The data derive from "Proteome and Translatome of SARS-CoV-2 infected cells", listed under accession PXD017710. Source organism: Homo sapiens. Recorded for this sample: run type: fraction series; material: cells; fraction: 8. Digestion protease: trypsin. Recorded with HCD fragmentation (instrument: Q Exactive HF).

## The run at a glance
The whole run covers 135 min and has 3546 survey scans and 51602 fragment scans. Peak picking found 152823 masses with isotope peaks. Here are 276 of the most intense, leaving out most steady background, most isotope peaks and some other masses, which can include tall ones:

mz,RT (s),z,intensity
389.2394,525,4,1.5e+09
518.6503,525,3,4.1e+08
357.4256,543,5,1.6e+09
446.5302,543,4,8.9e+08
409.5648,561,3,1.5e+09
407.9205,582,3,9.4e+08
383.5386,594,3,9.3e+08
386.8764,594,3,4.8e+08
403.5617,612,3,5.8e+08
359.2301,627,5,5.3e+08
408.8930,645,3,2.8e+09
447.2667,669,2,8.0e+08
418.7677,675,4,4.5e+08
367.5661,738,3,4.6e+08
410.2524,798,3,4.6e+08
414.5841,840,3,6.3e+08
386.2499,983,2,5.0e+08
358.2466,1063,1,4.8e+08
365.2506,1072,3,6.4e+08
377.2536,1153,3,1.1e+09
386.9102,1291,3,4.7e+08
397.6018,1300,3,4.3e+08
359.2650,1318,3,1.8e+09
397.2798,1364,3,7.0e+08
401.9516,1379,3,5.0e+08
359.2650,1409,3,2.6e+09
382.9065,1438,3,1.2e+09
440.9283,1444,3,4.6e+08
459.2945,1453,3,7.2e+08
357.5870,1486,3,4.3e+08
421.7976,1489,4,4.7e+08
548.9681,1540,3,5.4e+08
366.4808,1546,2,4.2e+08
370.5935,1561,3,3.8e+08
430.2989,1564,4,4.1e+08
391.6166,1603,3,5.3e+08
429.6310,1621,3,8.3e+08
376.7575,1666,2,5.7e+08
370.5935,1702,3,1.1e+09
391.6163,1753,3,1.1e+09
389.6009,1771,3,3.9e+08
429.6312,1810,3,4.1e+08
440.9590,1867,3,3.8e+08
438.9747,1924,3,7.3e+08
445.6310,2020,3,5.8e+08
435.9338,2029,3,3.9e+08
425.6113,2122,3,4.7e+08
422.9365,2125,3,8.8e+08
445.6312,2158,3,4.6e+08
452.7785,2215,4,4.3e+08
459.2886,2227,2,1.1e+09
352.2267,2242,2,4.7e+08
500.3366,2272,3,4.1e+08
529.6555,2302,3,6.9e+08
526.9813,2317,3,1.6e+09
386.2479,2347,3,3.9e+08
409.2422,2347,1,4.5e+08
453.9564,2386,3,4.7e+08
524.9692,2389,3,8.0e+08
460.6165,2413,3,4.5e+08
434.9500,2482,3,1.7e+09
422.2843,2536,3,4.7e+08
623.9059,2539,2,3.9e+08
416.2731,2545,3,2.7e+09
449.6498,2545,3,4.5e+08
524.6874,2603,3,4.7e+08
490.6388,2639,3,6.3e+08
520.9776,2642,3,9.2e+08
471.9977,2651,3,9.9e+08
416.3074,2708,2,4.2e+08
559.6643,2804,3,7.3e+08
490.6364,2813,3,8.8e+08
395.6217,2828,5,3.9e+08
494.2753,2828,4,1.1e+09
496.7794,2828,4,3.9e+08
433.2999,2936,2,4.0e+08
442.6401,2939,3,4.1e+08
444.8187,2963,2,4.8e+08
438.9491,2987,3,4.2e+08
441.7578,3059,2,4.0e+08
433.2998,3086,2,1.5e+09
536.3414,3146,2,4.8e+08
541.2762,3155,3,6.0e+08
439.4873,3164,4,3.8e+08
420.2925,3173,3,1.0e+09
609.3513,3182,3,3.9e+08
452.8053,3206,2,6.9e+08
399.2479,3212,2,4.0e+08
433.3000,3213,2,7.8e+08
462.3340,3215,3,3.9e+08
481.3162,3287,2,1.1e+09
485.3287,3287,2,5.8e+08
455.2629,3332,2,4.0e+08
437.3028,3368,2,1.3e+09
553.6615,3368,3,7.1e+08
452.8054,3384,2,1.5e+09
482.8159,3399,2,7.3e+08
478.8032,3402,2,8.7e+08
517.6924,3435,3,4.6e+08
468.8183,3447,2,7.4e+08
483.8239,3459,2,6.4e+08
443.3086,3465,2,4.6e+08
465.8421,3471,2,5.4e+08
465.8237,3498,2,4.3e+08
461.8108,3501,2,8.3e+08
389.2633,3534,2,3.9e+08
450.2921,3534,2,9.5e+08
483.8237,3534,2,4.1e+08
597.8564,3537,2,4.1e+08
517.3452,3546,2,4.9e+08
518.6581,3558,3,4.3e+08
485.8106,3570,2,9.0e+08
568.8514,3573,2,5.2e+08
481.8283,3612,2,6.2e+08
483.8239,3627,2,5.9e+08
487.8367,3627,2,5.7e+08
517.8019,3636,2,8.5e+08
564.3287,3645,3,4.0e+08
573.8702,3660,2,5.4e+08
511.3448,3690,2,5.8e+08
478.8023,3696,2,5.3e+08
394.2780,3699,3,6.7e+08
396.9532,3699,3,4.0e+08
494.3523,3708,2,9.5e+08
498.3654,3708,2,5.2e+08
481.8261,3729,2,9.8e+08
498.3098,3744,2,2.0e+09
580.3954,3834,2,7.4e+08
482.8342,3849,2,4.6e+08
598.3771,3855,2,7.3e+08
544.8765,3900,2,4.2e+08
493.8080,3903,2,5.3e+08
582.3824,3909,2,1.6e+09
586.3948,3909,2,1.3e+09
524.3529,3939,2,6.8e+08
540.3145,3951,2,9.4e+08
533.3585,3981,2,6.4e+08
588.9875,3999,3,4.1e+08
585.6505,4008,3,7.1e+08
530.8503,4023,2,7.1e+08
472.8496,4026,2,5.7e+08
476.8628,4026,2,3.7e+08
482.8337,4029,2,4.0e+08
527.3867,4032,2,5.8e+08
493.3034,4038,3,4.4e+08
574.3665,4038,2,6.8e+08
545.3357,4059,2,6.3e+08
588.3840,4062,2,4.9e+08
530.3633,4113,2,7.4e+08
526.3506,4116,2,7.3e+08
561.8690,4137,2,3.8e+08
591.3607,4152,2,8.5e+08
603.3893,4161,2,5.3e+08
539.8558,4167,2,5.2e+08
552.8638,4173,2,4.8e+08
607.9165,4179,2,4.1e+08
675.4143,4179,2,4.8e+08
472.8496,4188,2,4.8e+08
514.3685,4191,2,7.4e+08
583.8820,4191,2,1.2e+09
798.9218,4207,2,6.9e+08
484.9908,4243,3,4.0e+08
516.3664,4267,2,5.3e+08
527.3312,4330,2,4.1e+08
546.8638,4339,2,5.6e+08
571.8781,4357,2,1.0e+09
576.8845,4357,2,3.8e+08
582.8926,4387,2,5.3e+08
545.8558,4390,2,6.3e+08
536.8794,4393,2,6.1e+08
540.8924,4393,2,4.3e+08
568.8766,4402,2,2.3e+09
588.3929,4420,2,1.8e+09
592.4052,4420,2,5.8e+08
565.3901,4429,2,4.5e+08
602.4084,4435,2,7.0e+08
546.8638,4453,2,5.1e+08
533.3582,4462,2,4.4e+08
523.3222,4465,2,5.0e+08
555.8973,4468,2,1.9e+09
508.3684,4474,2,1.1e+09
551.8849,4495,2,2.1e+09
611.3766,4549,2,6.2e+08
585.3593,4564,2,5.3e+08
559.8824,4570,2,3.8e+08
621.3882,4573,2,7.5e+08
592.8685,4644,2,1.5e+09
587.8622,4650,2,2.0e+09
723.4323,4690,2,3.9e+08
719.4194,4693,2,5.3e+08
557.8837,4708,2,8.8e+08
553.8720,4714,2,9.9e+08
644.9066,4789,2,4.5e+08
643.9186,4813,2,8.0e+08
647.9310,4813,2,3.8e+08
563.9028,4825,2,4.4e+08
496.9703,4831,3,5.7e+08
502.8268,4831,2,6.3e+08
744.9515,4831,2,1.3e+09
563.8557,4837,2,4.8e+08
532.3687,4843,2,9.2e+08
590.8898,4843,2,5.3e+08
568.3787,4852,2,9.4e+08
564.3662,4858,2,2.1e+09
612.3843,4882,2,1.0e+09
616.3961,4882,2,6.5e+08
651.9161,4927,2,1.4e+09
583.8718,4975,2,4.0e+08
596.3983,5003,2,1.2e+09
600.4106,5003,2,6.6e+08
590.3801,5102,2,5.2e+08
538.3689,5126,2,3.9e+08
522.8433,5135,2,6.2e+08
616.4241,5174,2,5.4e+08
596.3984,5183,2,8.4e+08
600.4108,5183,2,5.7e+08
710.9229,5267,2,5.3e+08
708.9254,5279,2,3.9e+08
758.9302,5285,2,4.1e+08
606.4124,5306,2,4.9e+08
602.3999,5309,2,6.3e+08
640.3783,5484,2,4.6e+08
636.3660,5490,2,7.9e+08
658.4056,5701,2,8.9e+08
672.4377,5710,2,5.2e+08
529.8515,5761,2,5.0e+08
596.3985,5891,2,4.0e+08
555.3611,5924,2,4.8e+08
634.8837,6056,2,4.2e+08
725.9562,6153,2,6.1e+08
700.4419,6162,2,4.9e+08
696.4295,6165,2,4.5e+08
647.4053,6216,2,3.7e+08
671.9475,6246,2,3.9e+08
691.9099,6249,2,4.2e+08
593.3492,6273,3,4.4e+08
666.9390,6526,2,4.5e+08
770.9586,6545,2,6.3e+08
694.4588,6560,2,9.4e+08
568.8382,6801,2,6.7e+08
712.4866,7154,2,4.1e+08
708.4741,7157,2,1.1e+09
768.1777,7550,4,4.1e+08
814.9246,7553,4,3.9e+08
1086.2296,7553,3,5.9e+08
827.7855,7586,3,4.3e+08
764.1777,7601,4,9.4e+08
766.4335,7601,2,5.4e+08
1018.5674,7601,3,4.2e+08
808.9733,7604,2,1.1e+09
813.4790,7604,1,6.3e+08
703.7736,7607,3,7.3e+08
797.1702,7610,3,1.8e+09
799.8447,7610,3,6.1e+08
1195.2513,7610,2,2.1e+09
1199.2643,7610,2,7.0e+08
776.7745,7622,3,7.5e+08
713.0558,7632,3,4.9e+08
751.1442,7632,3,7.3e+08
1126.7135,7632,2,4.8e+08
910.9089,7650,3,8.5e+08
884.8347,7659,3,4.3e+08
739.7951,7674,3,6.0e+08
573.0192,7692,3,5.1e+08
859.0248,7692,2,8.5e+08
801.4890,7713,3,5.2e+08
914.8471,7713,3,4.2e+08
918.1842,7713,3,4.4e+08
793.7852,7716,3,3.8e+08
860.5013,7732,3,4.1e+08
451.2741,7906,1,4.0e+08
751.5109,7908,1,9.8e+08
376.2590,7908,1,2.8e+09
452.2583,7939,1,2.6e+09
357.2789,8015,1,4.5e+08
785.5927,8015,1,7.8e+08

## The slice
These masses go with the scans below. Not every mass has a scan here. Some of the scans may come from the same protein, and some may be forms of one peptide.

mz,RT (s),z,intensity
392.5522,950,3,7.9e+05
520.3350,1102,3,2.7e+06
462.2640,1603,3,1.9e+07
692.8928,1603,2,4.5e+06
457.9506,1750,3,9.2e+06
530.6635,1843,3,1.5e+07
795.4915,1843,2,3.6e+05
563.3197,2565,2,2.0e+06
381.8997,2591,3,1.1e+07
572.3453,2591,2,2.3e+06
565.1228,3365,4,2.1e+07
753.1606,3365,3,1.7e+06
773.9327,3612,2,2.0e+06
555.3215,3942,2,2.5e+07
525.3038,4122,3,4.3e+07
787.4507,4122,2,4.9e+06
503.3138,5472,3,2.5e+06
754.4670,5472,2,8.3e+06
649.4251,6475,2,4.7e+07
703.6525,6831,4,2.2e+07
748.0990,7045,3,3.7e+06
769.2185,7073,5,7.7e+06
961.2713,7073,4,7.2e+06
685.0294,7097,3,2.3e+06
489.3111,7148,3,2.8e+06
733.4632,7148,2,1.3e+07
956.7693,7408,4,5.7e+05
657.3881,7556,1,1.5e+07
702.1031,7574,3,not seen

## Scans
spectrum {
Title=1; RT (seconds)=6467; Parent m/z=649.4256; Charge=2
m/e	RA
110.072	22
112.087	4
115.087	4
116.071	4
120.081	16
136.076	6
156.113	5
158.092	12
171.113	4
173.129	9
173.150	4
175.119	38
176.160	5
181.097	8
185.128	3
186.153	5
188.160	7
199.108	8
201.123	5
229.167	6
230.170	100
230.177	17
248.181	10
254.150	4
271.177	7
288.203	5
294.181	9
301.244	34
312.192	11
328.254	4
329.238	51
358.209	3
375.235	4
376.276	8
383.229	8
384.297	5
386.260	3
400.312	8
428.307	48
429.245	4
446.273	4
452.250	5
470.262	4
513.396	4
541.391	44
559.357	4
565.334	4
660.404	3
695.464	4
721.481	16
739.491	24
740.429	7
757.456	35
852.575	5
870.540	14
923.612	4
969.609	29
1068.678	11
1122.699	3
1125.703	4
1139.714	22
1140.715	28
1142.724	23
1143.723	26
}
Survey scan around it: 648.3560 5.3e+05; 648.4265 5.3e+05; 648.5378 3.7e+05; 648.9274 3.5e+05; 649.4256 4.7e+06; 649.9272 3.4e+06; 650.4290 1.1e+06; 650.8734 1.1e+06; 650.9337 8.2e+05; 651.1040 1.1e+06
Fragment matches:
112.087: imm. R-NH3
158.092: y1-NH3
171.113: int. PT-CO
173.129: int. SL-CO
175.119: y1
181.097: int. PT-H2O
185.128: int. LA
199.108: int. PT
201.123: int. SL
230.170: whole tag
271.177: y2-NH3
288.203: y2
294.181: int. LPT-H2O
301.244: a1
312.192: int. LPT
329.238: b1
358.209: y3-NH3
375.235: y3
383.229: int. PTLA
400.312: a2
428.307: b2
429.245: y4-NH3
446.273: y4
470.262: int. PTLAS
513.396: a3
541.391: b3
559.357: y5
660.404: y6
721.481: b5-H2O
739.491: b5
740.429: y7-NH3
757.456: y7
852.575: b6
870.540: y8
923.612: b7
969.609: y9
Possible sequences:
* [+229.1629]-VVLPTLASLR 99%
Source protein: 1-phosphatidylinositol 4,5-bisphosphate phosphodiesterase beta-3 (PLCB3, Q01970)

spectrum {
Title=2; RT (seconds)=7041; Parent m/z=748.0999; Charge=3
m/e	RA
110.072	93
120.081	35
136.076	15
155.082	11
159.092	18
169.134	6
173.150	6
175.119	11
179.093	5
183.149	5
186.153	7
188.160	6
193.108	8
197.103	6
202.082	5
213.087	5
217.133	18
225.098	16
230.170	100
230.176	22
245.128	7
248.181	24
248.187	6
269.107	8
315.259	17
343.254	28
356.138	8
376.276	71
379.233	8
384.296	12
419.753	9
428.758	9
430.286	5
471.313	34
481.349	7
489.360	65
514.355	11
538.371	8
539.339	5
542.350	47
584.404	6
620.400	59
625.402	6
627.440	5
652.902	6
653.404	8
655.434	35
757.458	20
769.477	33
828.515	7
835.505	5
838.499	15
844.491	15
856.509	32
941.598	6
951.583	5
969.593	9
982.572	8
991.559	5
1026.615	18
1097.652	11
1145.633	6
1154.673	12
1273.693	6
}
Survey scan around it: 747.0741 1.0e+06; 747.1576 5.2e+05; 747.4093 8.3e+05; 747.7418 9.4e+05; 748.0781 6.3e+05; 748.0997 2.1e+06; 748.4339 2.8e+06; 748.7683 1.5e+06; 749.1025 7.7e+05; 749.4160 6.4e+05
Fragment matches:
110.072: imm. H
120.081: imm. F
155.082: int. GP
197.103: int. SH-CO
202.082: int. NS
217.133: int. PF-CO
225.098: int. SH
230.170: whole tag
245.128: int. PF
269.107: int. HM
315.259: a1
343.254: b1
356.138: int. SHM
376.276: y1
379.233: y4^2+
471.313: b2
489.360: y2
514.355: a3
542.350: b3
620.400: y3
627.440: a4
655.434: b4
757.458: y4
769.477: b5
828.515: a6
838.499: b6-H2O
844.491: y5
856.509: b6
941.598: a7
951.583: b7-H2O
969.593: b7
991.559: y6
1026.615: b8
1097.652: b9
1145.633: y8
1154.673: b10
1273.693: y10
Possible sequences:
* [+229.1629]-IQALNSLGAGPFSHMIK[+229.1629] 99%
Source protein: Fibronectin type-III domain-containing protein 3A (FNDC3A, Q9Y2H6)

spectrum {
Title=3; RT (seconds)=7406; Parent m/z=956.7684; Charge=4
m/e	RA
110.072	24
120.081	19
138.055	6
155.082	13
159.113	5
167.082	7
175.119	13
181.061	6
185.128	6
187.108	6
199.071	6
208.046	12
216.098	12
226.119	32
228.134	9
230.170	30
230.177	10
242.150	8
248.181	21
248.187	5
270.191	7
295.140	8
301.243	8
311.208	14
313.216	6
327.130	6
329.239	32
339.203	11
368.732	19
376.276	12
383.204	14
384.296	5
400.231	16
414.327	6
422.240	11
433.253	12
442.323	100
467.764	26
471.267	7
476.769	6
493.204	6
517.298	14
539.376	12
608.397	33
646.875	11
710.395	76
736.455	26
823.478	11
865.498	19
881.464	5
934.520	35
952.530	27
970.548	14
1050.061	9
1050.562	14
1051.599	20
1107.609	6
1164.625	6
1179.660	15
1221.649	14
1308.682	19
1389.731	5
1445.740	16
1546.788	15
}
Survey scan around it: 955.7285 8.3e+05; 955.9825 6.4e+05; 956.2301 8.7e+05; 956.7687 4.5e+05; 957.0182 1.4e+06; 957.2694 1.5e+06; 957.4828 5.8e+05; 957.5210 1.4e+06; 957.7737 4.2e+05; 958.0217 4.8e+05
Fragment matches:
110.072: imm. H
120.081: imm. F
155.082: int. PG
159.113: int. SV-CO
167.082: int. PS[-18.0106]
175.119: y1
185.128: int. LA
187.108: int. SV
216.098: int. SQ
226.119: int. PQ
228.134: int. VQ
230.170: whole tag
242.150: int. QL
295.140: int. PS[-18.0106]Q
301.243: a1
327.130: int. S[-18.0106]QE
329.239: b1
339.203: int. PGAI
383.204: y3-NH3
400.231: y3
414.327: a2
442.323: b2
471.267: y4
539.376: b3
608.397: b4
710.395: y7
736.455: b5
823.478: y8
865.498: b6
934.520: b7-H2O
952.530: b7
970.548: y9
1050.061: y21^2+
1050.562: y21^2+ 13C
1051.599: b8
1107.609: y10
1164.625: y11
1179.660: b9
1221.649: y12
1308.682: y13
1445.740: y14
1546.788: y15
Possible sequences:
* [+229.1629]-VIPS[-18.0106]QESVQLASQFPGAITLTHSGGHFIPAAAPQR 90%
Source protein: Esterase OVCA2 (OVCA2, Q8WZ82)

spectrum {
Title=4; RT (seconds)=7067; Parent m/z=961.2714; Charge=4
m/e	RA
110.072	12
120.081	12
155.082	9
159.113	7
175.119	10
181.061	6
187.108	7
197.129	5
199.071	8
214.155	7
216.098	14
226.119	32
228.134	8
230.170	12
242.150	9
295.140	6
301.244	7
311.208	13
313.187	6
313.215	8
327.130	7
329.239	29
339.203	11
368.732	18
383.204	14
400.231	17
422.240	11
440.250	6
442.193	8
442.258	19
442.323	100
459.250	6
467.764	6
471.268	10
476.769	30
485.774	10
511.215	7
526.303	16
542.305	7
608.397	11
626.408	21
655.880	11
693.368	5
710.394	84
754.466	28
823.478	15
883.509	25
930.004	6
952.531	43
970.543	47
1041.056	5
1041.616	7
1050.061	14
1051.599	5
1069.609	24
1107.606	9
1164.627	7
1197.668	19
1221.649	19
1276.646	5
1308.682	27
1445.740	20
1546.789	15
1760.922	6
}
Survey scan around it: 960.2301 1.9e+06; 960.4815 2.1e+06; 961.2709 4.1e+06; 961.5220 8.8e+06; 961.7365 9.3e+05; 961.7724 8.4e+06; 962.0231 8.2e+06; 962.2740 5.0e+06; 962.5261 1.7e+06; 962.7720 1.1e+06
Against scan 3, this peptide measures about 18.01 Da heavier. Shared peaks include scan 3's y8, y10, y11, y12, y13, y14, y15 and y21^2+. Shifted by that mass: scan 3's b4 to 626.408, b5 to 754.466, b6 to 883.509, b7 to 970.543, b8 to 1069.609.
Fragment matches:
110.072: imm. H
120.081: imm. F
155.082: int. PG
159.113: int. SV-CO
175.119: y1
187.108: int. SV
214.155: int. QL-CO
216.098: int. SQ
226.119: int. PQ
228.134: int. VQ
230.170: whole tag
242.150: int. QL
301.244: a1
313.187: int. QLA
329.239: b1
339.203: int. PGAI
383.204: y3-NH3
400.231: y3
440.250: int. PGAIT
442.193: int. PSQE
442.323: b2
471.268: y4
485.774: y9^2+
542.305: y5
608.397: b4-H2O
626.408: b4
693.368: y7-NH3
710.394: y7
754.466: b5
823.478: y8
883.509: b6
952.531: b7-H2O
970.543: b7
1041.056: y21-H2O^2+
1041.616: a8
1050.061: y21^2+
1051.599: b8-H2O
1069.609: b8
1107.606: y10
1164.627: y11
1197.668: b9
1221.649: y12
1308.682: y13
1445.740: y14
1546.789: y15
1760.922: y17
Possible sequences:
* [+229.1629]-VIPSQESVQLASQFPGAITLTHSGGHFIPAAAPQR 99%
Source protein: Esterase OVCA2 (OVCA2, Q8WZ82)

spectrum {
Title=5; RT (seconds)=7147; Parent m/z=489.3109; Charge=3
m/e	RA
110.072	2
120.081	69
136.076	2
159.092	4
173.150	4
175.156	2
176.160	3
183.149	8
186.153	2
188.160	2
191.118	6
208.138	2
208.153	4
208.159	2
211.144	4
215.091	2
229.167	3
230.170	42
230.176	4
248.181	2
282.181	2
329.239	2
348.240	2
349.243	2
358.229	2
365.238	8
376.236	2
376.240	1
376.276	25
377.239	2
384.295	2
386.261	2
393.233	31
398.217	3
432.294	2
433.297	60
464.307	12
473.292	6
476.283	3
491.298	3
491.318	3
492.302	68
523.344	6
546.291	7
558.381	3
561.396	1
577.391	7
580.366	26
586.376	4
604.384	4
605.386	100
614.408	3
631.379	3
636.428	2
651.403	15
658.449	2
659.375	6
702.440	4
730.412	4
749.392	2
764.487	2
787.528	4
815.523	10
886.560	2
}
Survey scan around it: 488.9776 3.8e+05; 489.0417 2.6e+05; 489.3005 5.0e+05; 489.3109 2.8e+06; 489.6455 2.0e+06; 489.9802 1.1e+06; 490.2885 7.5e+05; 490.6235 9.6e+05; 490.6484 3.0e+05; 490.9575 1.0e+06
Fragment matches:
120.081: imm. F
136.076: imm. Y
183.149: int. LP-CO
211.144: int. LP
230.170: whole tag
282.181: int. PLA
365.238: a1
376.276: y1
393.233: b1
433.297: y2
464.307: a2
492.302: b2
577.391: a3
580.366: y3
605.386: b3
651.403: y4
702.440: b4
764.487: y5
787.528: a5
815.523: b5
886.560: b6
Possible sequences:
* [+229.1629]-YVLPLAFGK[+229.1629] 99%
Source protein: Solute carrier family 35 member E1 (SLC35E1, Q96K37)

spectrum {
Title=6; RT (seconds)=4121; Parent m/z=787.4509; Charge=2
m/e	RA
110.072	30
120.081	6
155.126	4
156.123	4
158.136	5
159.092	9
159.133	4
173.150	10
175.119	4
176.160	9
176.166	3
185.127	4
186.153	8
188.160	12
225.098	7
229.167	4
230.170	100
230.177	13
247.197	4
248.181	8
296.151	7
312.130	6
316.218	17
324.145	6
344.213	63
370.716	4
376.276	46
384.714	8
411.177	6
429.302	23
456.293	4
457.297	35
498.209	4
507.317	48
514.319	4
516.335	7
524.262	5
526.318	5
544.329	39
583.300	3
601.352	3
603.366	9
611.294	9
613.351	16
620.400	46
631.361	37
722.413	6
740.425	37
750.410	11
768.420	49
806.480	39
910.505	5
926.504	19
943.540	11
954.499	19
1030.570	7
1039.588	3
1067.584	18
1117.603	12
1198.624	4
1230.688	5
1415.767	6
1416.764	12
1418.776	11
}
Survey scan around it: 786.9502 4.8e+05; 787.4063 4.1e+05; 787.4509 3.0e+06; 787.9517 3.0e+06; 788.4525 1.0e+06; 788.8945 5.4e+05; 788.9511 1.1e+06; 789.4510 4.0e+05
Fragment matches:
110.072: imm. H
159.092: imm. W
225.098: int. SH
230.170: whole tag
296.151: int. HW-CO
312.130: int. SSH
316.218: a1
324.145: int. HW
344.213: b1
376.276: y1
384.714: b5^2+
411.177: int. SHW
429.302: a2
457.297: b2
498.209: int. SSHW
507.317: y2
516.335: a3
524.262: int. SHWL
526.318: b3-H2O
544.329: b3
603.366: a4
613.351: b4-H2O
620.400: y3
631.361: b4
740.425: a5
750.410: b5-H2O
768.420: b5
806.480: y4
926.504: y5-NH3
943.540: y5
954.499: b6
1030.570: y6
1039.588: a7
1067.584: b7
1117.603: y7
1198.624: b8
1230.688: y8
Possible sequences:
* [+229.1629]-NLSSHWLMK[+229.1629] 99%
Source protein: Thymocyte nuclear protein 1 (THYN1, Q9P016)

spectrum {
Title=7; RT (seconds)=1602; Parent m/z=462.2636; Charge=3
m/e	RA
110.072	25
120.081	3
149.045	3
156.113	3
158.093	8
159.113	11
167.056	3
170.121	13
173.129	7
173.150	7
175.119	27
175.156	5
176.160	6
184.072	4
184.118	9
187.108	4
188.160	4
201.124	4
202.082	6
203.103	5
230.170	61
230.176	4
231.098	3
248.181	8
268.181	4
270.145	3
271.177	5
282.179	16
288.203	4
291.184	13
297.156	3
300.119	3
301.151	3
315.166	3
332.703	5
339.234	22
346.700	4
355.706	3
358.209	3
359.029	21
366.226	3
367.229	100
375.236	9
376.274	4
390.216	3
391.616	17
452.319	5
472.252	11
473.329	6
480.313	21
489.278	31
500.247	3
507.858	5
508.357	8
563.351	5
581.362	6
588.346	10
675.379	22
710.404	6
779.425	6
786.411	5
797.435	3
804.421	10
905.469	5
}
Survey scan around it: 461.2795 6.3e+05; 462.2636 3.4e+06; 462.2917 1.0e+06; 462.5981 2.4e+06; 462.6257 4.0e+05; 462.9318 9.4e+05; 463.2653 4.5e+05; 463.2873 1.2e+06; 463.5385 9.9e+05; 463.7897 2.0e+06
Fragment matches:
110.072: imm. H
158.093: y1-NH3
159.113: int. SV-CO
173.129: int. SI-CO
175.119: y1
184.072: int. NS-H2O
184.118: b1^2+
187.108: int. SV
201.124: int. SI
202.082: int. NS
203.103: int. TE-CO
230.170: whole tag
231.098: int. TE
271.177: y2-NH3
282.179: b3-H2O^2+
288.203: y2
291.184: b3^2+
297.156: int. NSI-H2O
301.151: int. SVN
315.166: int. NSI
339.234: a1
346.700: b4-H2O^2+
355.706: b4^2+
358.209: y3-NH3
367.229: b1
375.236: y3
390.216: b5-H2O^2+
452.319: a2
472.252: y4-NH3
480.313: b2
489.278: y4
563.351: b3-H2O
581.362: b3
588.346: y5
675.379: y6
710.404: b4
779.425: b5-H2O
786.411: y7-H2O
797.435: b5
804.421: y7
905.469: y8
Possible sequences:
* [+229.1629]-HITESVNSIR 99%
Source protein: 1-phosphatidylinositol 4,5-bisphosphate phosphodiesterase beta-3 (PLCB3, Q01970)

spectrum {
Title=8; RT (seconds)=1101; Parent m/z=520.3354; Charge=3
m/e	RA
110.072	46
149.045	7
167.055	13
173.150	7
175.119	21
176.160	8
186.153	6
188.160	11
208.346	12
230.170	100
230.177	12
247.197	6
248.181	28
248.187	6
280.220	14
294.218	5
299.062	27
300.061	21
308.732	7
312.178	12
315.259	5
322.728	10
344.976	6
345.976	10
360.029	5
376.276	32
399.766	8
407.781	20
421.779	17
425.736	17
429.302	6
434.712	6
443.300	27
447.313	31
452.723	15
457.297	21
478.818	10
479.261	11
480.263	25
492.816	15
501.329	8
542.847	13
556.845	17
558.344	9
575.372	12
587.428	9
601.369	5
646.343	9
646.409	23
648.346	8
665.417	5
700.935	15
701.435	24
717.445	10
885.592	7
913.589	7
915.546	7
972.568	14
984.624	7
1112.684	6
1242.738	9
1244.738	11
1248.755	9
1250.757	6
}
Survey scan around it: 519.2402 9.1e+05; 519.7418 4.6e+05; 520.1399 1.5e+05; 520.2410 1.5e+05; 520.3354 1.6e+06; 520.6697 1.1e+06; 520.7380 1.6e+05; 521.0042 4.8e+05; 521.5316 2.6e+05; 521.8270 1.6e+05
Fragment matches:
230.170: whole tag
294.218: b1^2+
322.728: b2^2+
376.276: y1
421.779: b4^2+
429.302: y2-H2O
447.313: y2
457.297: b5^2+
492.816: b6^2+
556.845: b7^2+
558.344: y3-NH3
575.372: y3
587.428: b1
646.409: y4
717.445: y5
885.592: a5
913.589: b5
915.546: y7
972.568: y8
984.624: b6
1112.684: b7
Possible sequences:
* [+229.1629]-K[+229.1629]GPTAAQAK[+229.1629] 99%
Source protein: Endothelial differentiation-related factor 1 (EDF1, O60869)

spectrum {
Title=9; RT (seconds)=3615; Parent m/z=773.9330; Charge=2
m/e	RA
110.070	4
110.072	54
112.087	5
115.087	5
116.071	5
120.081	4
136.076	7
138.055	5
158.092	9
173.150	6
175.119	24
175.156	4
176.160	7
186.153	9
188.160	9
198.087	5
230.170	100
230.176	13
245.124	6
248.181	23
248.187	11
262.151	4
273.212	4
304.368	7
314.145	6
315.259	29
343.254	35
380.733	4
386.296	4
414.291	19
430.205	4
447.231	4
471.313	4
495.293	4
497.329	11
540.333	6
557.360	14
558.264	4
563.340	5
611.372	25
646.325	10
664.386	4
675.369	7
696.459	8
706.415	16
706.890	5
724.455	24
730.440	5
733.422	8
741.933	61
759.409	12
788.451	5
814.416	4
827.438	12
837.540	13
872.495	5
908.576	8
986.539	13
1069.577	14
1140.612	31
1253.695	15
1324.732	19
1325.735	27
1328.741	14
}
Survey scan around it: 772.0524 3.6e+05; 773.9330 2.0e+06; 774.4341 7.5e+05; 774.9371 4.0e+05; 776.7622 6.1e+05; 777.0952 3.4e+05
Fragment matches:
112.087: imm. R-NH3
158.092: y1-NH3
175.119: y1
230.170: whole tag
245.124: y2-NH3
262.151: y2
314.145: int. AQN
315.259: a1
343.254: b1
386.296: a2
414.291: b2
430.205: y4-NH3
447.231: y4
497.329: b3-CH4SO
558.264: y5-NH3
611.372: b4-CH4SO
646.325: y6
675.369: b4
724.455: b5-CH4SO
741.933: precursor-CH4SO^2+
759.409: y7
788.451: b5
837.540: b6-CH4SO
872.495: y8
908.576: b7-CH4SO
986.539: y9
1069.577: y10-CH4SO
1140.612: y11-CH4SO
Possible sequences:
* [+229.1629]-LAM[+15.9949]NILAQNASR 99%
Source protein: 1-phosphatidylinositol 4,5-bisphosphate phosphodiesterase beta-3 (PLCB3, Q01970)

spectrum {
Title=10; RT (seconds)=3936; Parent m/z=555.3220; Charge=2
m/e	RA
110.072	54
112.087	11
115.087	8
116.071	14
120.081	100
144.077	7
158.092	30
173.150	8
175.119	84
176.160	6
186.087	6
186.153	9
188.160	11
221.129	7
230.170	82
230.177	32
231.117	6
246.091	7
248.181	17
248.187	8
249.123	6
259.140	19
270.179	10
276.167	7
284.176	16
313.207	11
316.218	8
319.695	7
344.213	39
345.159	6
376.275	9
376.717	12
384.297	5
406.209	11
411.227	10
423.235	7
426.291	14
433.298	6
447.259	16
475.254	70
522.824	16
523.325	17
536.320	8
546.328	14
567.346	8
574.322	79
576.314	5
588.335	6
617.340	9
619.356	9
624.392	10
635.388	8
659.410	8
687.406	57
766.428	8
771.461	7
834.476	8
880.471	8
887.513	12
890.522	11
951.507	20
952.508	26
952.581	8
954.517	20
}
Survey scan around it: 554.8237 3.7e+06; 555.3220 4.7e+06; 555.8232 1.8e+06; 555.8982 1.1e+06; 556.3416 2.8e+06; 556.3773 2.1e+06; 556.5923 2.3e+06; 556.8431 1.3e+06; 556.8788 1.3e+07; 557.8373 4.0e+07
Fragment matches:
112.087: imm. R-NH3
120.081: imm. F
158.092: y1-NH3
175.119: y1
221.129: int. FT-CO
230.170: whole tag
231.117: int. MV
249.123: int. FT
259.140: y2-NH3
276.167: y2
316.218: a1
344.213: b1
406.209: y3-NH3
423.235: y3
447.259: a2
475.254: b2
536.320: y4
546.328: a3
574.322: b3
635.388: y5
659.410: a4
687.406: b4
766.428: y6
834.476: b5
Possible sequences:
* [+229.1629]-NMVLFTR 99%
Source protein: Thymocyte nuclear protein 1 (THYN1, Q9P016)

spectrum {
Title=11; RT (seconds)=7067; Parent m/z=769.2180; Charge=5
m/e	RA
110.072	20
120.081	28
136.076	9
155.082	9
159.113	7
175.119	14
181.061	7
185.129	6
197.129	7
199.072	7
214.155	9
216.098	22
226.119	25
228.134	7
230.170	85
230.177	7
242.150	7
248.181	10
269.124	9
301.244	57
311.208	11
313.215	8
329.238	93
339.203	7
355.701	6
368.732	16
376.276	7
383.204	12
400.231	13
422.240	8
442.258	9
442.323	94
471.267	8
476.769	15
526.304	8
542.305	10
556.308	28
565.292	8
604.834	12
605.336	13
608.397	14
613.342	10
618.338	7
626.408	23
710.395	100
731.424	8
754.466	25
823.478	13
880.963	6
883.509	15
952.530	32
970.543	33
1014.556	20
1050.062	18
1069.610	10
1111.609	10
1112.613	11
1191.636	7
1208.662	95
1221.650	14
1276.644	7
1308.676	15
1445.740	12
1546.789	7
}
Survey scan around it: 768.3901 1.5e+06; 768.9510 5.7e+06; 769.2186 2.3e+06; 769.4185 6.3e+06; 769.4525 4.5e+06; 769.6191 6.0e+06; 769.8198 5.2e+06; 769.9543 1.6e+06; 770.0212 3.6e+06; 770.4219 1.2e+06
The same neutral mass as scan 4, in a different charge state and at about the same time. The peaks in common include scan 4's y5, y7, y8, y12, y13, y14, y15 and y21^2+.
Fragment matches:
110.072: imm. H
120.081: imm. F
155.082: int. PG
175.119: y1
185.129: int. LA
214.155: int. QL-CO
216.098: int. SQ
226.119: int. PQ
228.134: int. VQ
230.170: whole tag
242.150: int. QL
301.244: a1
329.238: b1
339.203: int. PGAI
355.701: y7^2+
383.204: y3-NH3
400.231: y3
442.323: b2
471.267: y4
542.305: y5
608.397: b4-H2O
613.342: y6
626.408: b4
710.395: y7
754.466: b5
823.478: y8
880.963: y17^2+
883.509: b6
952.530: b7-H2O
970.543: b7
1050.062: y21^2+
1069.610: b8
1221.650: y12
1308.676: y13
1445.740: y14
1546.789: y15
Possible sequences:
* [+229.1629]-VIPSQESVQLASQFPGAITLTHSGGHFIPAAAPQR 98%
Source protein: Esterase OVCA2 (OVCA2, Q8WZ82)
Another precursor seems to contribute: [+229.1629]-VPPPWLIAMQR/2 at m/z 768.95, with y5 618.338, y6 731.424, y8 1014.556, y9 1111.609, y10 1208.662

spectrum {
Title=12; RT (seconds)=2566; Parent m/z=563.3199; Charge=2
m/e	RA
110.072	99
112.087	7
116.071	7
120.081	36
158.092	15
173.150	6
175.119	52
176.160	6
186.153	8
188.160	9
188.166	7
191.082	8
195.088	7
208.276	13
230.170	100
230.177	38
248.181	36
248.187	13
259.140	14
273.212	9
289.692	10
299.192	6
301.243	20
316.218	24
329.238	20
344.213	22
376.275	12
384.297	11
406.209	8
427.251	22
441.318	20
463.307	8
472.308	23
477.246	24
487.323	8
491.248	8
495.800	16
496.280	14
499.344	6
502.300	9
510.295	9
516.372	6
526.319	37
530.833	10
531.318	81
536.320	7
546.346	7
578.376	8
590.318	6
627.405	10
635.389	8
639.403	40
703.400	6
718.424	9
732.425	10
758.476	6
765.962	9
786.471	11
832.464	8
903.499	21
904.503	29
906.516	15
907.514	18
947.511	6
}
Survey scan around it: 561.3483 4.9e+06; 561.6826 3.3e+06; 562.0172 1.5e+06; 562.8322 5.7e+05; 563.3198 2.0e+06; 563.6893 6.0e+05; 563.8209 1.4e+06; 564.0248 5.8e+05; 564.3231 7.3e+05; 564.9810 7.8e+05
Compared with scan 10, the neutral mass is about 16.00 Da heavier. The peaks in common include scan 10's b1, y1, y4 and y5. Shifted by that mass: that scan's b2 to 491.248, b3 to 590.318, b4 to 703.400.
Fragment matches:
112.087: imm. R-NH3
120.081: imm. F
158.092: y1-NH3
175.119: y1
230.170: whole tag
259.140: y2-NH3
316.218: a1
344.213: b1
406.209: y3-NH3
427.251: b2-CH4SO
491.248: b2
526.319: b3-CH4SO
531.318: precursor-CH4SO^2+
536.320: y4
590.318: b3
635.389: y5
639.403: b4-CH4SO
703.400: b4
718.424: y6-CH4SO
786.471: b5-CH4SO
832.464: b5-H2O
Possible sequences:
* [+229.1629]-NM[+15.9949]VLFTR 99%
Source protein: Thymocyte nuclear protein 1 (THYN1, Q9P016)

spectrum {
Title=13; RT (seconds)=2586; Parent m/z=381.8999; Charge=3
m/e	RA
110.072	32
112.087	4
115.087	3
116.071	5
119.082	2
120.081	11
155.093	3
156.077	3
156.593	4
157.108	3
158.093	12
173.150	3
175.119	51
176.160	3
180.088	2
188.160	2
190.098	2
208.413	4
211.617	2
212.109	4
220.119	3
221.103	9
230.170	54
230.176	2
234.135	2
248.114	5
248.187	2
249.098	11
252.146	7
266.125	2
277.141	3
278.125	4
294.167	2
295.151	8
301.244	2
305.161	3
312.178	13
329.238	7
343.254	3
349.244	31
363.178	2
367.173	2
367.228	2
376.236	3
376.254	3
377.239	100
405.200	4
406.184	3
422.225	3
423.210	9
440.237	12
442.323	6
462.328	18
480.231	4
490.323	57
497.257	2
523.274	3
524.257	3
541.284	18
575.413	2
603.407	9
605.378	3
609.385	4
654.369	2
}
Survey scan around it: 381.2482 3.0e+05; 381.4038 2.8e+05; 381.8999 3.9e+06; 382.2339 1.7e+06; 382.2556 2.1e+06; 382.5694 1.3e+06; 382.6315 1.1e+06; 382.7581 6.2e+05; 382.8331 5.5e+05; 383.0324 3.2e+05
Fragment matches:
110.072: imm. H
112.087: imm. R-NH3
120.081: imm. F
156.593: y2^2+
157.108: y1-H2O
158.093: y1-NH3
175.119: y1
212.109: y3-NH3^2+
230.170: whole tag
266.125: int. QH
294.167: y2-H2O
295.151: y2-NH3
312.178: y2
349.244: a1
367.173: int. TQH
377.239: b1
422.225: y3-H2O
423.210: y3-NH3
440.237: y3
462.328: a2
490.323: b2
523.274: y4-H2O
524.257: y4-NH3
541.284: y4
575.413: a3
603.407: b3
654.369: y5
Possible sequences:
* [+229.1629]-FLLTQHR 99%
Source protein: Solute carrier family 2, facilitated glucose transporter member 8 (SLC2A8, Q9NY64)

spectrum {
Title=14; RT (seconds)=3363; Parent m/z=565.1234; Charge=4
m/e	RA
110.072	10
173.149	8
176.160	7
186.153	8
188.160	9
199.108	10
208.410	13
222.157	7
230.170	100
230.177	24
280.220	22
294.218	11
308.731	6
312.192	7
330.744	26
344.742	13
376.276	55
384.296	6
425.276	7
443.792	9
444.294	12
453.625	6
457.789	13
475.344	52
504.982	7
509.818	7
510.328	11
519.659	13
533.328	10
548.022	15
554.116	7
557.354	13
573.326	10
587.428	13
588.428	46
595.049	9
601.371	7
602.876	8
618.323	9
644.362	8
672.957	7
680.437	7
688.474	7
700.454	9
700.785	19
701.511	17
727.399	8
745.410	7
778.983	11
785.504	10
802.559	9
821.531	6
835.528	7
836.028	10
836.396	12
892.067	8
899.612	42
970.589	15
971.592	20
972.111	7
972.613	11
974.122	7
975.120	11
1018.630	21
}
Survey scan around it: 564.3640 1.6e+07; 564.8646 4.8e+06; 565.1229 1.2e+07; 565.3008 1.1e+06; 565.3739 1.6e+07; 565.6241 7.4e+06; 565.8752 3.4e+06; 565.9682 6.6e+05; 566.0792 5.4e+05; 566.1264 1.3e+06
Fragment matches:
230.170: whole tag
294.218: b1^2+
312.192: int. PTI
344.742: b2^2+
376.276: y1
425.276: int. PTIL
453.625: b6^3+
457.789: b4^2+
475.344: y2
519.659: b8^3+
557.354: b9^3+
587.428: b1
588.428: y3
595.049: b10^3+
688.474: b2
701.511: y4
778.983: b8^2+
785.504: y10^2+
802.559: y5
835.528: b9^2+
836.028: y11^2+
892.067: b10^2+
899.612: y6
Possible sequences:
* [+229.1629]-K[+229.1629]TPESK[+229.1629]PTILVK[+229.1629] 99%
Source protein: RRP15-like protein (RRP15, Q9Y3B9)

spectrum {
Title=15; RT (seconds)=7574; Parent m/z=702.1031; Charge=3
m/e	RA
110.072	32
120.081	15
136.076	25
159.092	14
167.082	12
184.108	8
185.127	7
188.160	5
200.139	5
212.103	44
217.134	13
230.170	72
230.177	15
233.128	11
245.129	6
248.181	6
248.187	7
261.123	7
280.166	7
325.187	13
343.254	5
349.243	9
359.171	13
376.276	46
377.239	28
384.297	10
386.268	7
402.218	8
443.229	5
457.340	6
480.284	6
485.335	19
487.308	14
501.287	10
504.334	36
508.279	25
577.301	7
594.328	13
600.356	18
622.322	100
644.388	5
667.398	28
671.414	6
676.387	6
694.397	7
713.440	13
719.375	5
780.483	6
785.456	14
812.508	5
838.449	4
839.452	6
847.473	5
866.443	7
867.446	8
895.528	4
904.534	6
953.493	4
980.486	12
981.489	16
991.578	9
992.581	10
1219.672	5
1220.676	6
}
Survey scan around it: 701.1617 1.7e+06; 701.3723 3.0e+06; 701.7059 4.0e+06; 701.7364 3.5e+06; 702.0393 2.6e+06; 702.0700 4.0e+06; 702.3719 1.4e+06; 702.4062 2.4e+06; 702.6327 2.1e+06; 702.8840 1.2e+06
Fragment matches: -
Possible sequences: unassigned

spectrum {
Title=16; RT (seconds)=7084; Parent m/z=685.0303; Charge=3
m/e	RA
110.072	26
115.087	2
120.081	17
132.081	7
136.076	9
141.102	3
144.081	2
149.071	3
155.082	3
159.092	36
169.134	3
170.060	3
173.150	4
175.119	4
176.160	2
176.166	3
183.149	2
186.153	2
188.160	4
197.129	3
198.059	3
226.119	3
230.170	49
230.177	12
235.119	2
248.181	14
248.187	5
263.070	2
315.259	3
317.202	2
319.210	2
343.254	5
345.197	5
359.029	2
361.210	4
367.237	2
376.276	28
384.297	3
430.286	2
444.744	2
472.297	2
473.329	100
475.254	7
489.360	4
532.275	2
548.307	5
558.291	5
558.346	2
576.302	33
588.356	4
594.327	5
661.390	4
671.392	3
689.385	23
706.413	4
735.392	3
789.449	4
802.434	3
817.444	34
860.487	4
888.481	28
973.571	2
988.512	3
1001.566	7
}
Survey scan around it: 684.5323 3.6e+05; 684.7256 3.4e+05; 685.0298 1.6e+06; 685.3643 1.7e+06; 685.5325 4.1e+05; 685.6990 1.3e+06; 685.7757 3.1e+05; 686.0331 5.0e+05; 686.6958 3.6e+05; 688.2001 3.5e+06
Fragment matches:
159.092: imm. W
230.170: whole tag
263.070: int. M[+15.9949]D
361.210: b1
376.276: y1
473.329: y2
475.254: b2
548.307: a3
558.291: b3-H2O
576.302: b3
588.356: y3
661.390: a4
671.392: y4-CH4SO
689.385: b4
735.392: y4
789.449: a5
802.434: y5-CH4SO
817.444: b5
860.487: a6
888.481: b6
973.571: a7
988.512: y6-CH4SO
1001.566: b7
Possible sequences:
* [+229.1629]-MNTLQAIWMM[+15.9949]DPK[+229.1629] 95%
* [+229.1629]-MNTLQAIWM[+15.9949]MDPK[+229.1629] 5%
Source protein: Heat shock protein 75 kDa, mitochondrial (TRAP1, Q12931)

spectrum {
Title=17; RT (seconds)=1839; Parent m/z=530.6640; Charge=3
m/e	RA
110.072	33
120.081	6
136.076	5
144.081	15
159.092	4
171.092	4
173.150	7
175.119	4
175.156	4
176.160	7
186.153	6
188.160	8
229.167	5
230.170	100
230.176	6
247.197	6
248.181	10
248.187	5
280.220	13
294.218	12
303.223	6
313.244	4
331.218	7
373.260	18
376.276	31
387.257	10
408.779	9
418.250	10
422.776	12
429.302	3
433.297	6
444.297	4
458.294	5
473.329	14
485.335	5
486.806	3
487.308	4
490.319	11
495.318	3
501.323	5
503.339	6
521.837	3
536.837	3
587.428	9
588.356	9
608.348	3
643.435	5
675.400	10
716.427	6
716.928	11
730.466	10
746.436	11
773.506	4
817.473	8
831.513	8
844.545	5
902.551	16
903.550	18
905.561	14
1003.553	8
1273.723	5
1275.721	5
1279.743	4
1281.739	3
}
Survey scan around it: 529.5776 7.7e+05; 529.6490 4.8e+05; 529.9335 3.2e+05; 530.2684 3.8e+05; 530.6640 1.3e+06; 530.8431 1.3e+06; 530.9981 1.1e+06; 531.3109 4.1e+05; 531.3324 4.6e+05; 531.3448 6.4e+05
Fragment matches:
159.092: imm. W
230.170: whole tag
294.218: b1^2+
376.276: y1
387.257: b2^2+
422.776: b3^2+
458.294: b4^2+
486.806: b5^2+
487.308: b5^2+ 13C
490.319: y2
587.428: b1
675.400: y4
746.436: y5
773.506: b2
817.473: y6
844.545: b3
1003.553: y7
Possible sequences:
* [+229.1629]-K[+229.1629]WAAGQNK[+229.1629] 99%
Source protein: Endothelial differentiation-related factor 1 (EDF1, O60869)

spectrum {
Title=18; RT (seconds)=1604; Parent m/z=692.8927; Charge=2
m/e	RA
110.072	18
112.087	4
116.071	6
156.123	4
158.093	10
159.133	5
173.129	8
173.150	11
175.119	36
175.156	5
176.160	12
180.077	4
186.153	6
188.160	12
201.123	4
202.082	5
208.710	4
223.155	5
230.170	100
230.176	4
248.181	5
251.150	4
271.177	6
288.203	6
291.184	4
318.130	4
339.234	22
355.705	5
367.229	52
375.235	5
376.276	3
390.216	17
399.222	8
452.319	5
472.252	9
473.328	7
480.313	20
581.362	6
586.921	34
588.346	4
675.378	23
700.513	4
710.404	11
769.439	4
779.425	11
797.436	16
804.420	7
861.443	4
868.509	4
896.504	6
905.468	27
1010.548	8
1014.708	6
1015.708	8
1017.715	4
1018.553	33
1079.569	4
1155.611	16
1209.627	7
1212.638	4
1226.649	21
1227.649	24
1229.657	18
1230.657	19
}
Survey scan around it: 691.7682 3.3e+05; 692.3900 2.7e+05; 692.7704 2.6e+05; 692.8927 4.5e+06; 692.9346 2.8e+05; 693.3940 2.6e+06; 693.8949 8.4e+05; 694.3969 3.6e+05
Same neutral mass as scan 7, in a different charge state and at about the same time. Recurring here: scan 7's b5, y1, y2, y3, y5, y6, y7 and y8.
Fragment matches:
110.072: imm. H
112.087: imm. R-NH3
158.093: y1-NH3
173.129: int. SI-CO
175.119: y1
201.123: int. SI
202.082: int. NS
230.170: whole tag
271.177: y2-NH3
288.203: y2
318.130: int. TES
339.234: a1
367.229: b1
375.235: y3
390.216: b5-H2O^2+
399.222: b5^2+
452.319: a2
472.252: y4-NH3
480.313: b2
581.362: b3
588.346: y5
675.378: y6
710.404: b4
769.439: a5
779.425: b5-H2O
797.436: b5
804.420: y7
868.509: a6
896.504: b6
905.468: y8
1010.548: b7
1018.553: y9
1079.569: b8-H2O
Possible sequences:
* [+229.1629]-HITESVNSIR 99%
Source protein: 1-phosphatidylinositol 4,5-bisphosphate phosphodiesterase beta-3 (PLCB3, Q01970)

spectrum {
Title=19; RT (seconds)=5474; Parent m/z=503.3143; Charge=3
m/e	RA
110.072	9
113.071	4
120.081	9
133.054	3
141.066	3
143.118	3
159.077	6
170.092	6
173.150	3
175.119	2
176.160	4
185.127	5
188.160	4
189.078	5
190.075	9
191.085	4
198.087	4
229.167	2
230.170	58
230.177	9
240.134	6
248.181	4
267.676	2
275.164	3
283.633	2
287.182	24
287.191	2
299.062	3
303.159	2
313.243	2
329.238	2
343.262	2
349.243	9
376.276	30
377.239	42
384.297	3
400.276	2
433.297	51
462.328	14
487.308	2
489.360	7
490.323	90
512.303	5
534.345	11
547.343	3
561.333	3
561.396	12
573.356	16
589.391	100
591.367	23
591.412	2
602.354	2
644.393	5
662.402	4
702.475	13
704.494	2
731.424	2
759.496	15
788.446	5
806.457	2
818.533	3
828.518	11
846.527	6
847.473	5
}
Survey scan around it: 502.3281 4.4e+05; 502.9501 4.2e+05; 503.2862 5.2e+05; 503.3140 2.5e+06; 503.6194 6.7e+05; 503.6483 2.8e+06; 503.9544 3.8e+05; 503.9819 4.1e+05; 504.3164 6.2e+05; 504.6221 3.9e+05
Fragment matches:
120.081: imm. F
141.066: int. SA-H2O
159.077: int. SA
230.170: whole tag
267.676: y3^2+
287.182: y4-H2O^2+
349.243: a1
376.276: y1
377.239: b1
433.297: y2
462.328: a2
490.323: b2
534.345: y3
561.396: a3
573.356: y4-H2O
589.391: b3
591.367: y4
644.393: y5-H2O
662.402: y5
702.475: b4
731.424: y6-H2O
759.496: b5
788.446: y7-H2O
806.457: y7
818.533: a6
828.518: b6-H2O
846.527: b6
Possible sequences:
* [+229.1629]-FLVIGSAGTGK[+229.1629] 99%
Source protein: Ras-related protein Rab-4B (RAB4B, P61018)

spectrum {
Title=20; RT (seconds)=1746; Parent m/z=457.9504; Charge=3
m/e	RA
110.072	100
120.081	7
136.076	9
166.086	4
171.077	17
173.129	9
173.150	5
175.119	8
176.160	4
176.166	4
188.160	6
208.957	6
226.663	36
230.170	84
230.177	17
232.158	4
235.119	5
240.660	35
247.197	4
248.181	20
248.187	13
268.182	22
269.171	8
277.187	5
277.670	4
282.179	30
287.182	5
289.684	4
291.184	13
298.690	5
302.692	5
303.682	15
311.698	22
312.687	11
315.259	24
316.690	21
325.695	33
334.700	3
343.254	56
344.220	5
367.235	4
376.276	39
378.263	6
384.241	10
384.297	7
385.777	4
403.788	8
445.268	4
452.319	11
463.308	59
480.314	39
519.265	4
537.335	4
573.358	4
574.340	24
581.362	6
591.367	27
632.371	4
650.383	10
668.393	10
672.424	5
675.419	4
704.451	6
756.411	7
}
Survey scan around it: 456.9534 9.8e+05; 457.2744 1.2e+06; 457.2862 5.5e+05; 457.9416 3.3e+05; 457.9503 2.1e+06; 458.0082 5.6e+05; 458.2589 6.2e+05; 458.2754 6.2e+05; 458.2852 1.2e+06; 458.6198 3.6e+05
Fragment matches:
110.072: imm. H
230.170: whole tag
232.158: y2^2+
240.660: b2^2+
282.179: b3-H2O^2+
287.182: y3-H2O^2+
291.184: b3^2+
315.259: a1
325.695: b4-H2O^2+
334.700: b4^2+
343.254: b1
376.276: y1
452.319: a2
463.308: y2
480.314: b2
573.358: y3-H2O
574.340: y3-NH3
581.362: b3
591.367: y3
650.383: b4-H2O
668.393: b4
704.451: y4
Possible sequences:
* [+229.1629]-IHTSLQSK[+229.1629] 99%
Source protein: GPI ethanolamine phosphate transferase 2, catalytic subunit (PIGG, Q5H8A4)

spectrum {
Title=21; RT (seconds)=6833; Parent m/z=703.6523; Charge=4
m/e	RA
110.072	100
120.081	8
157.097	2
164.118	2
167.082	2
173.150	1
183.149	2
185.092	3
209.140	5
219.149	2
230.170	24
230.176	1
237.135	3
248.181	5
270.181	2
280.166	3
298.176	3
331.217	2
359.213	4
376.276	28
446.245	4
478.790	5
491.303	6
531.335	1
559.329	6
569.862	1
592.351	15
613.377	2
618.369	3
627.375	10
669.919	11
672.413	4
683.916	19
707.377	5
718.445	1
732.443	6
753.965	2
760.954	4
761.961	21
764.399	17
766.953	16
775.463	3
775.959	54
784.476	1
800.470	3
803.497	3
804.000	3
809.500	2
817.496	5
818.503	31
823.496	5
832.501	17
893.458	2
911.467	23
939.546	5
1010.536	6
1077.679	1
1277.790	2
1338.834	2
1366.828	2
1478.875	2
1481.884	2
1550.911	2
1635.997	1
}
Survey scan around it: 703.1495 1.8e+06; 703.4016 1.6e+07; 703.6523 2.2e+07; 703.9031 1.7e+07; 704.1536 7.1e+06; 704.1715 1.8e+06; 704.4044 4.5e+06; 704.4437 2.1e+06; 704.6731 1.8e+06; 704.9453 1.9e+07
Fragment matches:
110.072: imm. H
120.081: imm. F
157.097: int. PS-CO
167.082: int. PS-H2O
185.092: int. PS
209.140: int. HV-CO
230.170: whole tag
237.135: int. HV
280.166: int. PLS-H2O
298.176: int. PLS
331.217: a1
359.213: b1
376.276: y1
446.245: b2
478.790: b6^2+
491.303: y2
531.335: a3
559.329: b3
592.351: y3
618.369: b9-H2O^2+
627.375: b9^2+
672.413: b4
683.916: b10^2+
707.377: y4
732.443: b11^2+
764.399: y5
766.953: b12-H2O^2+
775.959: b12^2+
800.470: b5
823.496: b13-H2O^2+
832.501: b13^2+
893.458: y6-H2O
911.467: y6
939.546: b6-NH3
1010.536: y7
1338.834: a10
1366.828: b10
1550.911: b12
Possible sequences:
* [+229.1629]-ESILQRPLSLPSLHVFGDTDK[+229.1629] as its M+1 isotope 99%
Source protein: Esterase OVCA2 (OVCA2, Q8WZ82)

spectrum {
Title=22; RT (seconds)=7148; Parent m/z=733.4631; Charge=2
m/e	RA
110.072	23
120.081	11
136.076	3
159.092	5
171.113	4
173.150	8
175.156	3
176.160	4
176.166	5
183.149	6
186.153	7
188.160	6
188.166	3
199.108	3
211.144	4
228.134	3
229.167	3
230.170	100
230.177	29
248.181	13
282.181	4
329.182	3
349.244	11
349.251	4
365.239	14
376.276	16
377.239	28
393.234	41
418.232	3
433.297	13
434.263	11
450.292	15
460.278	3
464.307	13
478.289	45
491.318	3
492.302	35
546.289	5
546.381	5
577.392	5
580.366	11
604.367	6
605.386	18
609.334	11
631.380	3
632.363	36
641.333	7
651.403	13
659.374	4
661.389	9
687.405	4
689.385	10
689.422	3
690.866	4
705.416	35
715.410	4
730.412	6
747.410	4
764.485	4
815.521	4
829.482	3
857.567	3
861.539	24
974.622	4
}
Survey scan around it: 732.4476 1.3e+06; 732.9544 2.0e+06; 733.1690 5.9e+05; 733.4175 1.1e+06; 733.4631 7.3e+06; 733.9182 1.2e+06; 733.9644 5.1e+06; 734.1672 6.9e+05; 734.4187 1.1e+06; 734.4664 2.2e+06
Same neutral mass as scan 5, at another charge and at about the same time. Recurring here: that scan's b2, b3, b5, y1, y2, y3, y4 and y5.
Fragment matches:
120.081: imm. F
136.076: imm. Y
230.170: whole tag
282.181: int. PLA
365.239: a1
376.276: y1
393.234: b1
433.297: y2
464.307: a2
492.302: b2
577.392: a3
580.366: y3
605.386: b3
651.403: y4
764.485: y5
815.521: b5
861.539: y6
974.622: y7
Possible sequences:
* [+229.1629]-YVLPLAFGK[+229.1629] 99%
Source protein: Solute carrier family 35 member E1 (SLC35E1, Q96K37)
Another precursor seems to contribute: [+229.1629]-MGAGIAVLFK[+229.1629]/2 at m/z 732.95, with b2 418.232, b4 546.289, b5 659.374, b6 730.412, b7 829.482

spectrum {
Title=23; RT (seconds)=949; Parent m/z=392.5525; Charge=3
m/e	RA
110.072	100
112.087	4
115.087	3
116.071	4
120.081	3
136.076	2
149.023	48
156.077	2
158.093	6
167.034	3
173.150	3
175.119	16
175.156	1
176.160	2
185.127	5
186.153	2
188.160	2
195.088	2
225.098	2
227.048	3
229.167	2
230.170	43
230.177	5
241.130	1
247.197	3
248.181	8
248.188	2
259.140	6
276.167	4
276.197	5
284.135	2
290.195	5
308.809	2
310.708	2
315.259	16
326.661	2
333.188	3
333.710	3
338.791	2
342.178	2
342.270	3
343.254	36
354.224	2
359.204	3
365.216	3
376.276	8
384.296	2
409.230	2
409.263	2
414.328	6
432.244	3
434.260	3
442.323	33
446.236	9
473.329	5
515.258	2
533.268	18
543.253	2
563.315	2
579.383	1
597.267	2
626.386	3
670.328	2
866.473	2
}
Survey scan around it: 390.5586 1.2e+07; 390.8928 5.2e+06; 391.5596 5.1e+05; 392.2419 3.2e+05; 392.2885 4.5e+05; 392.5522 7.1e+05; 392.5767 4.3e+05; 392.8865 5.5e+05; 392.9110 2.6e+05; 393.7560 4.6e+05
Fragment matches:
110.072: imm. H
112.087: imm. R-NH3
158.093: y1-NH3
175.119: y1
225.098: int. HS
230.170: whole tag
259.140: y2-NH3
276.167: y2
290.195: b3^2+
315.259: a1
333.710: b4^2+
343.254: b1
359.204: y3-CH4SO
414.328: a2
442.323: b2
446.236: y4-CH4SO
533.268: y5-CH4SO
579.383: b3
597.267: y5
670.328: y6-CH4SO
Possible sequences:
* [+229.1629]-IVHSSM[+15.9949]TR 98%
Source protein: Serine/threonine-protein phosphatase PGAM5, mitochondrial (PGAM5, Q96HS1)

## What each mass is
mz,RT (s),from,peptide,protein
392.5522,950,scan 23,[+229.1629]-IVHSSM[+15.9949]TR,PGAM5
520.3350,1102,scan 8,[+229.1629]-K[+229.1629]GPTAAQAK[+229.1629],EDF1
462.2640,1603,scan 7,[+229.1629]-HITESVNSIR,PLCB3
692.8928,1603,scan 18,[+229.1629]-HITESVNSIR,PLCB3
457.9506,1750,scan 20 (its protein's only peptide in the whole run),[+229.1629]-IHTSLQSK[+229.1629],PIGG (rests on one peptide)
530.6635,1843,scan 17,[+229.1629]-K[+229.1629]WAAGQNK[+229.1629],EDF1
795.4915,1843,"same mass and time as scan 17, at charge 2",[+229.1629]-K[+229.1629]WAAGQNK[+229.1629],EDF1
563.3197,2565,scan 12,[+229.1629]-NM[+15.9949]VLFTR,THYN1
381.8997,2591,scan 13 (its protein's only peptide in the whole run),[+229.1629]-FLLTQHR,SLC2A8 (rests on one peptide)
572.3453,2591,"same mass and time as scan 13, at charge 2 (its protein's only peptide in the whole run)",[+229.1629]-FLLTQHR,SLC2A8 (rests on one peptide)
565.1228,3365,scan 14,[+229.1629]-K[+229.1629]TPESK[+229.1629]PTILVK[+229.1629],RRP15
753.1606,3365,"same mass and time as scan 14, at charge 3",[+229.1629]-K[+229.1629]TPESK[+229.1629]PTILVK[+229.1629],RRP15
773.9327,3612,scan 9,[+229.1629]-LAM[+15.9949]NILAQNASR,PLCB3
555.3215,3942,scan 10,[+229.1629]-NMVLFTR,THYN1
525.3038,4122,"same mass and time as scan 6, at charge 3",[+229.1629]-NLSSHWLMK[+229.1629],THYN1
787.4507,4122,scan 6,[+229.1629]-NLSSHWLMK[+229.1629],THYN1
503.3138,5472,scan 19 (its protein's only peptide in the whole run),[+229.1629]-FLVIGSAGTGK[+229.1629],RAB4B (rests on one peptide)
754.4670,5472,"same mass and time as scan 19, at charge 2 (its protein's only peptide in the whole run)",[+229.1629]-FLVIGSAGTGK[+229.1629],RAB4B (rests on one peptide)
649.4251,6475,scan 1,[+229.1629]-VVLPTLASLR,PLCB3
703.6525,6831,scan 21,[+229.1629]-ESILQRPLSLPSLHVFGDTDK[+229.1629] as its M+1 isotope,OVCA2
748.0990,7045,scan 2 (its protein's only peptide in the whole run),[+229.1629]-IQALNSLGAGPFSHMIK[+229.1629],FNDC3A (rests on one peptide)
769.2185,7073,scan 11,[+229.1629]-VIPSQESVQLASQFPGAITLTHSGGHFIPAAAPQR,OVCA2
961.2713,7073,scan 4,[+229.1629]-VIPSQESVQLASQFPGAITLTHSGGHFIPAAAPQR,OVCA2
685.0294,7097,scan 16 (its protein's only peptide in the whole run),[+229.1629]-MNTLQAIWMM[+15.9949]DPK[+229.1629] (site uncertain),TRAP1 (rests on one peptide)
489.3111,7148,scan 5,[+229.1629]-YVLPLAFGK[+229.1629],SLC35E1
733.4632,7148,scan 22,[+229.1629]-YVLPLAFGK[+229.1629],SLC35E1
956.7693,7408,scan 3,[+229.1629]-VIPS[-18.0106]QESVQLASQFPGAITLTHSGGHFIPAAAPQR,OVCA2
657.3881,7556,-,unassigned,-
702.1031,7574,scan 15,unassigned,-

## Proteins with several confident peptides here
- Scans 1, 7, 9 and 18: 3 peptides of 1-phosphatidylinositol 4,5-bisphosphate phosphodiesterase beta-3 (PLCB3, Q01970). These scans cover residues 138-149, 786-795 and 1128-1137 of its 1234 residues.
- Scans 3, 4, 11 and 21: 2 peptides of Esterase OVCA2 (OVCA2, Q8WZ82). These scans cover residues 160-215 of its 227 residues.
- Scans 6, 10 and 12: 2 peptides of Thymocyte nuclear protein 1 (THYN1, Q9P016). These scans cover residues 52-60 and 194-200 of its 225 residues.
- Scans 8 and 17: 2 peptides of Endothelial differentiation-related factor 1 (EDF1, O60869). These scans cover residues 15-23 and 43-50 of its 148 residues.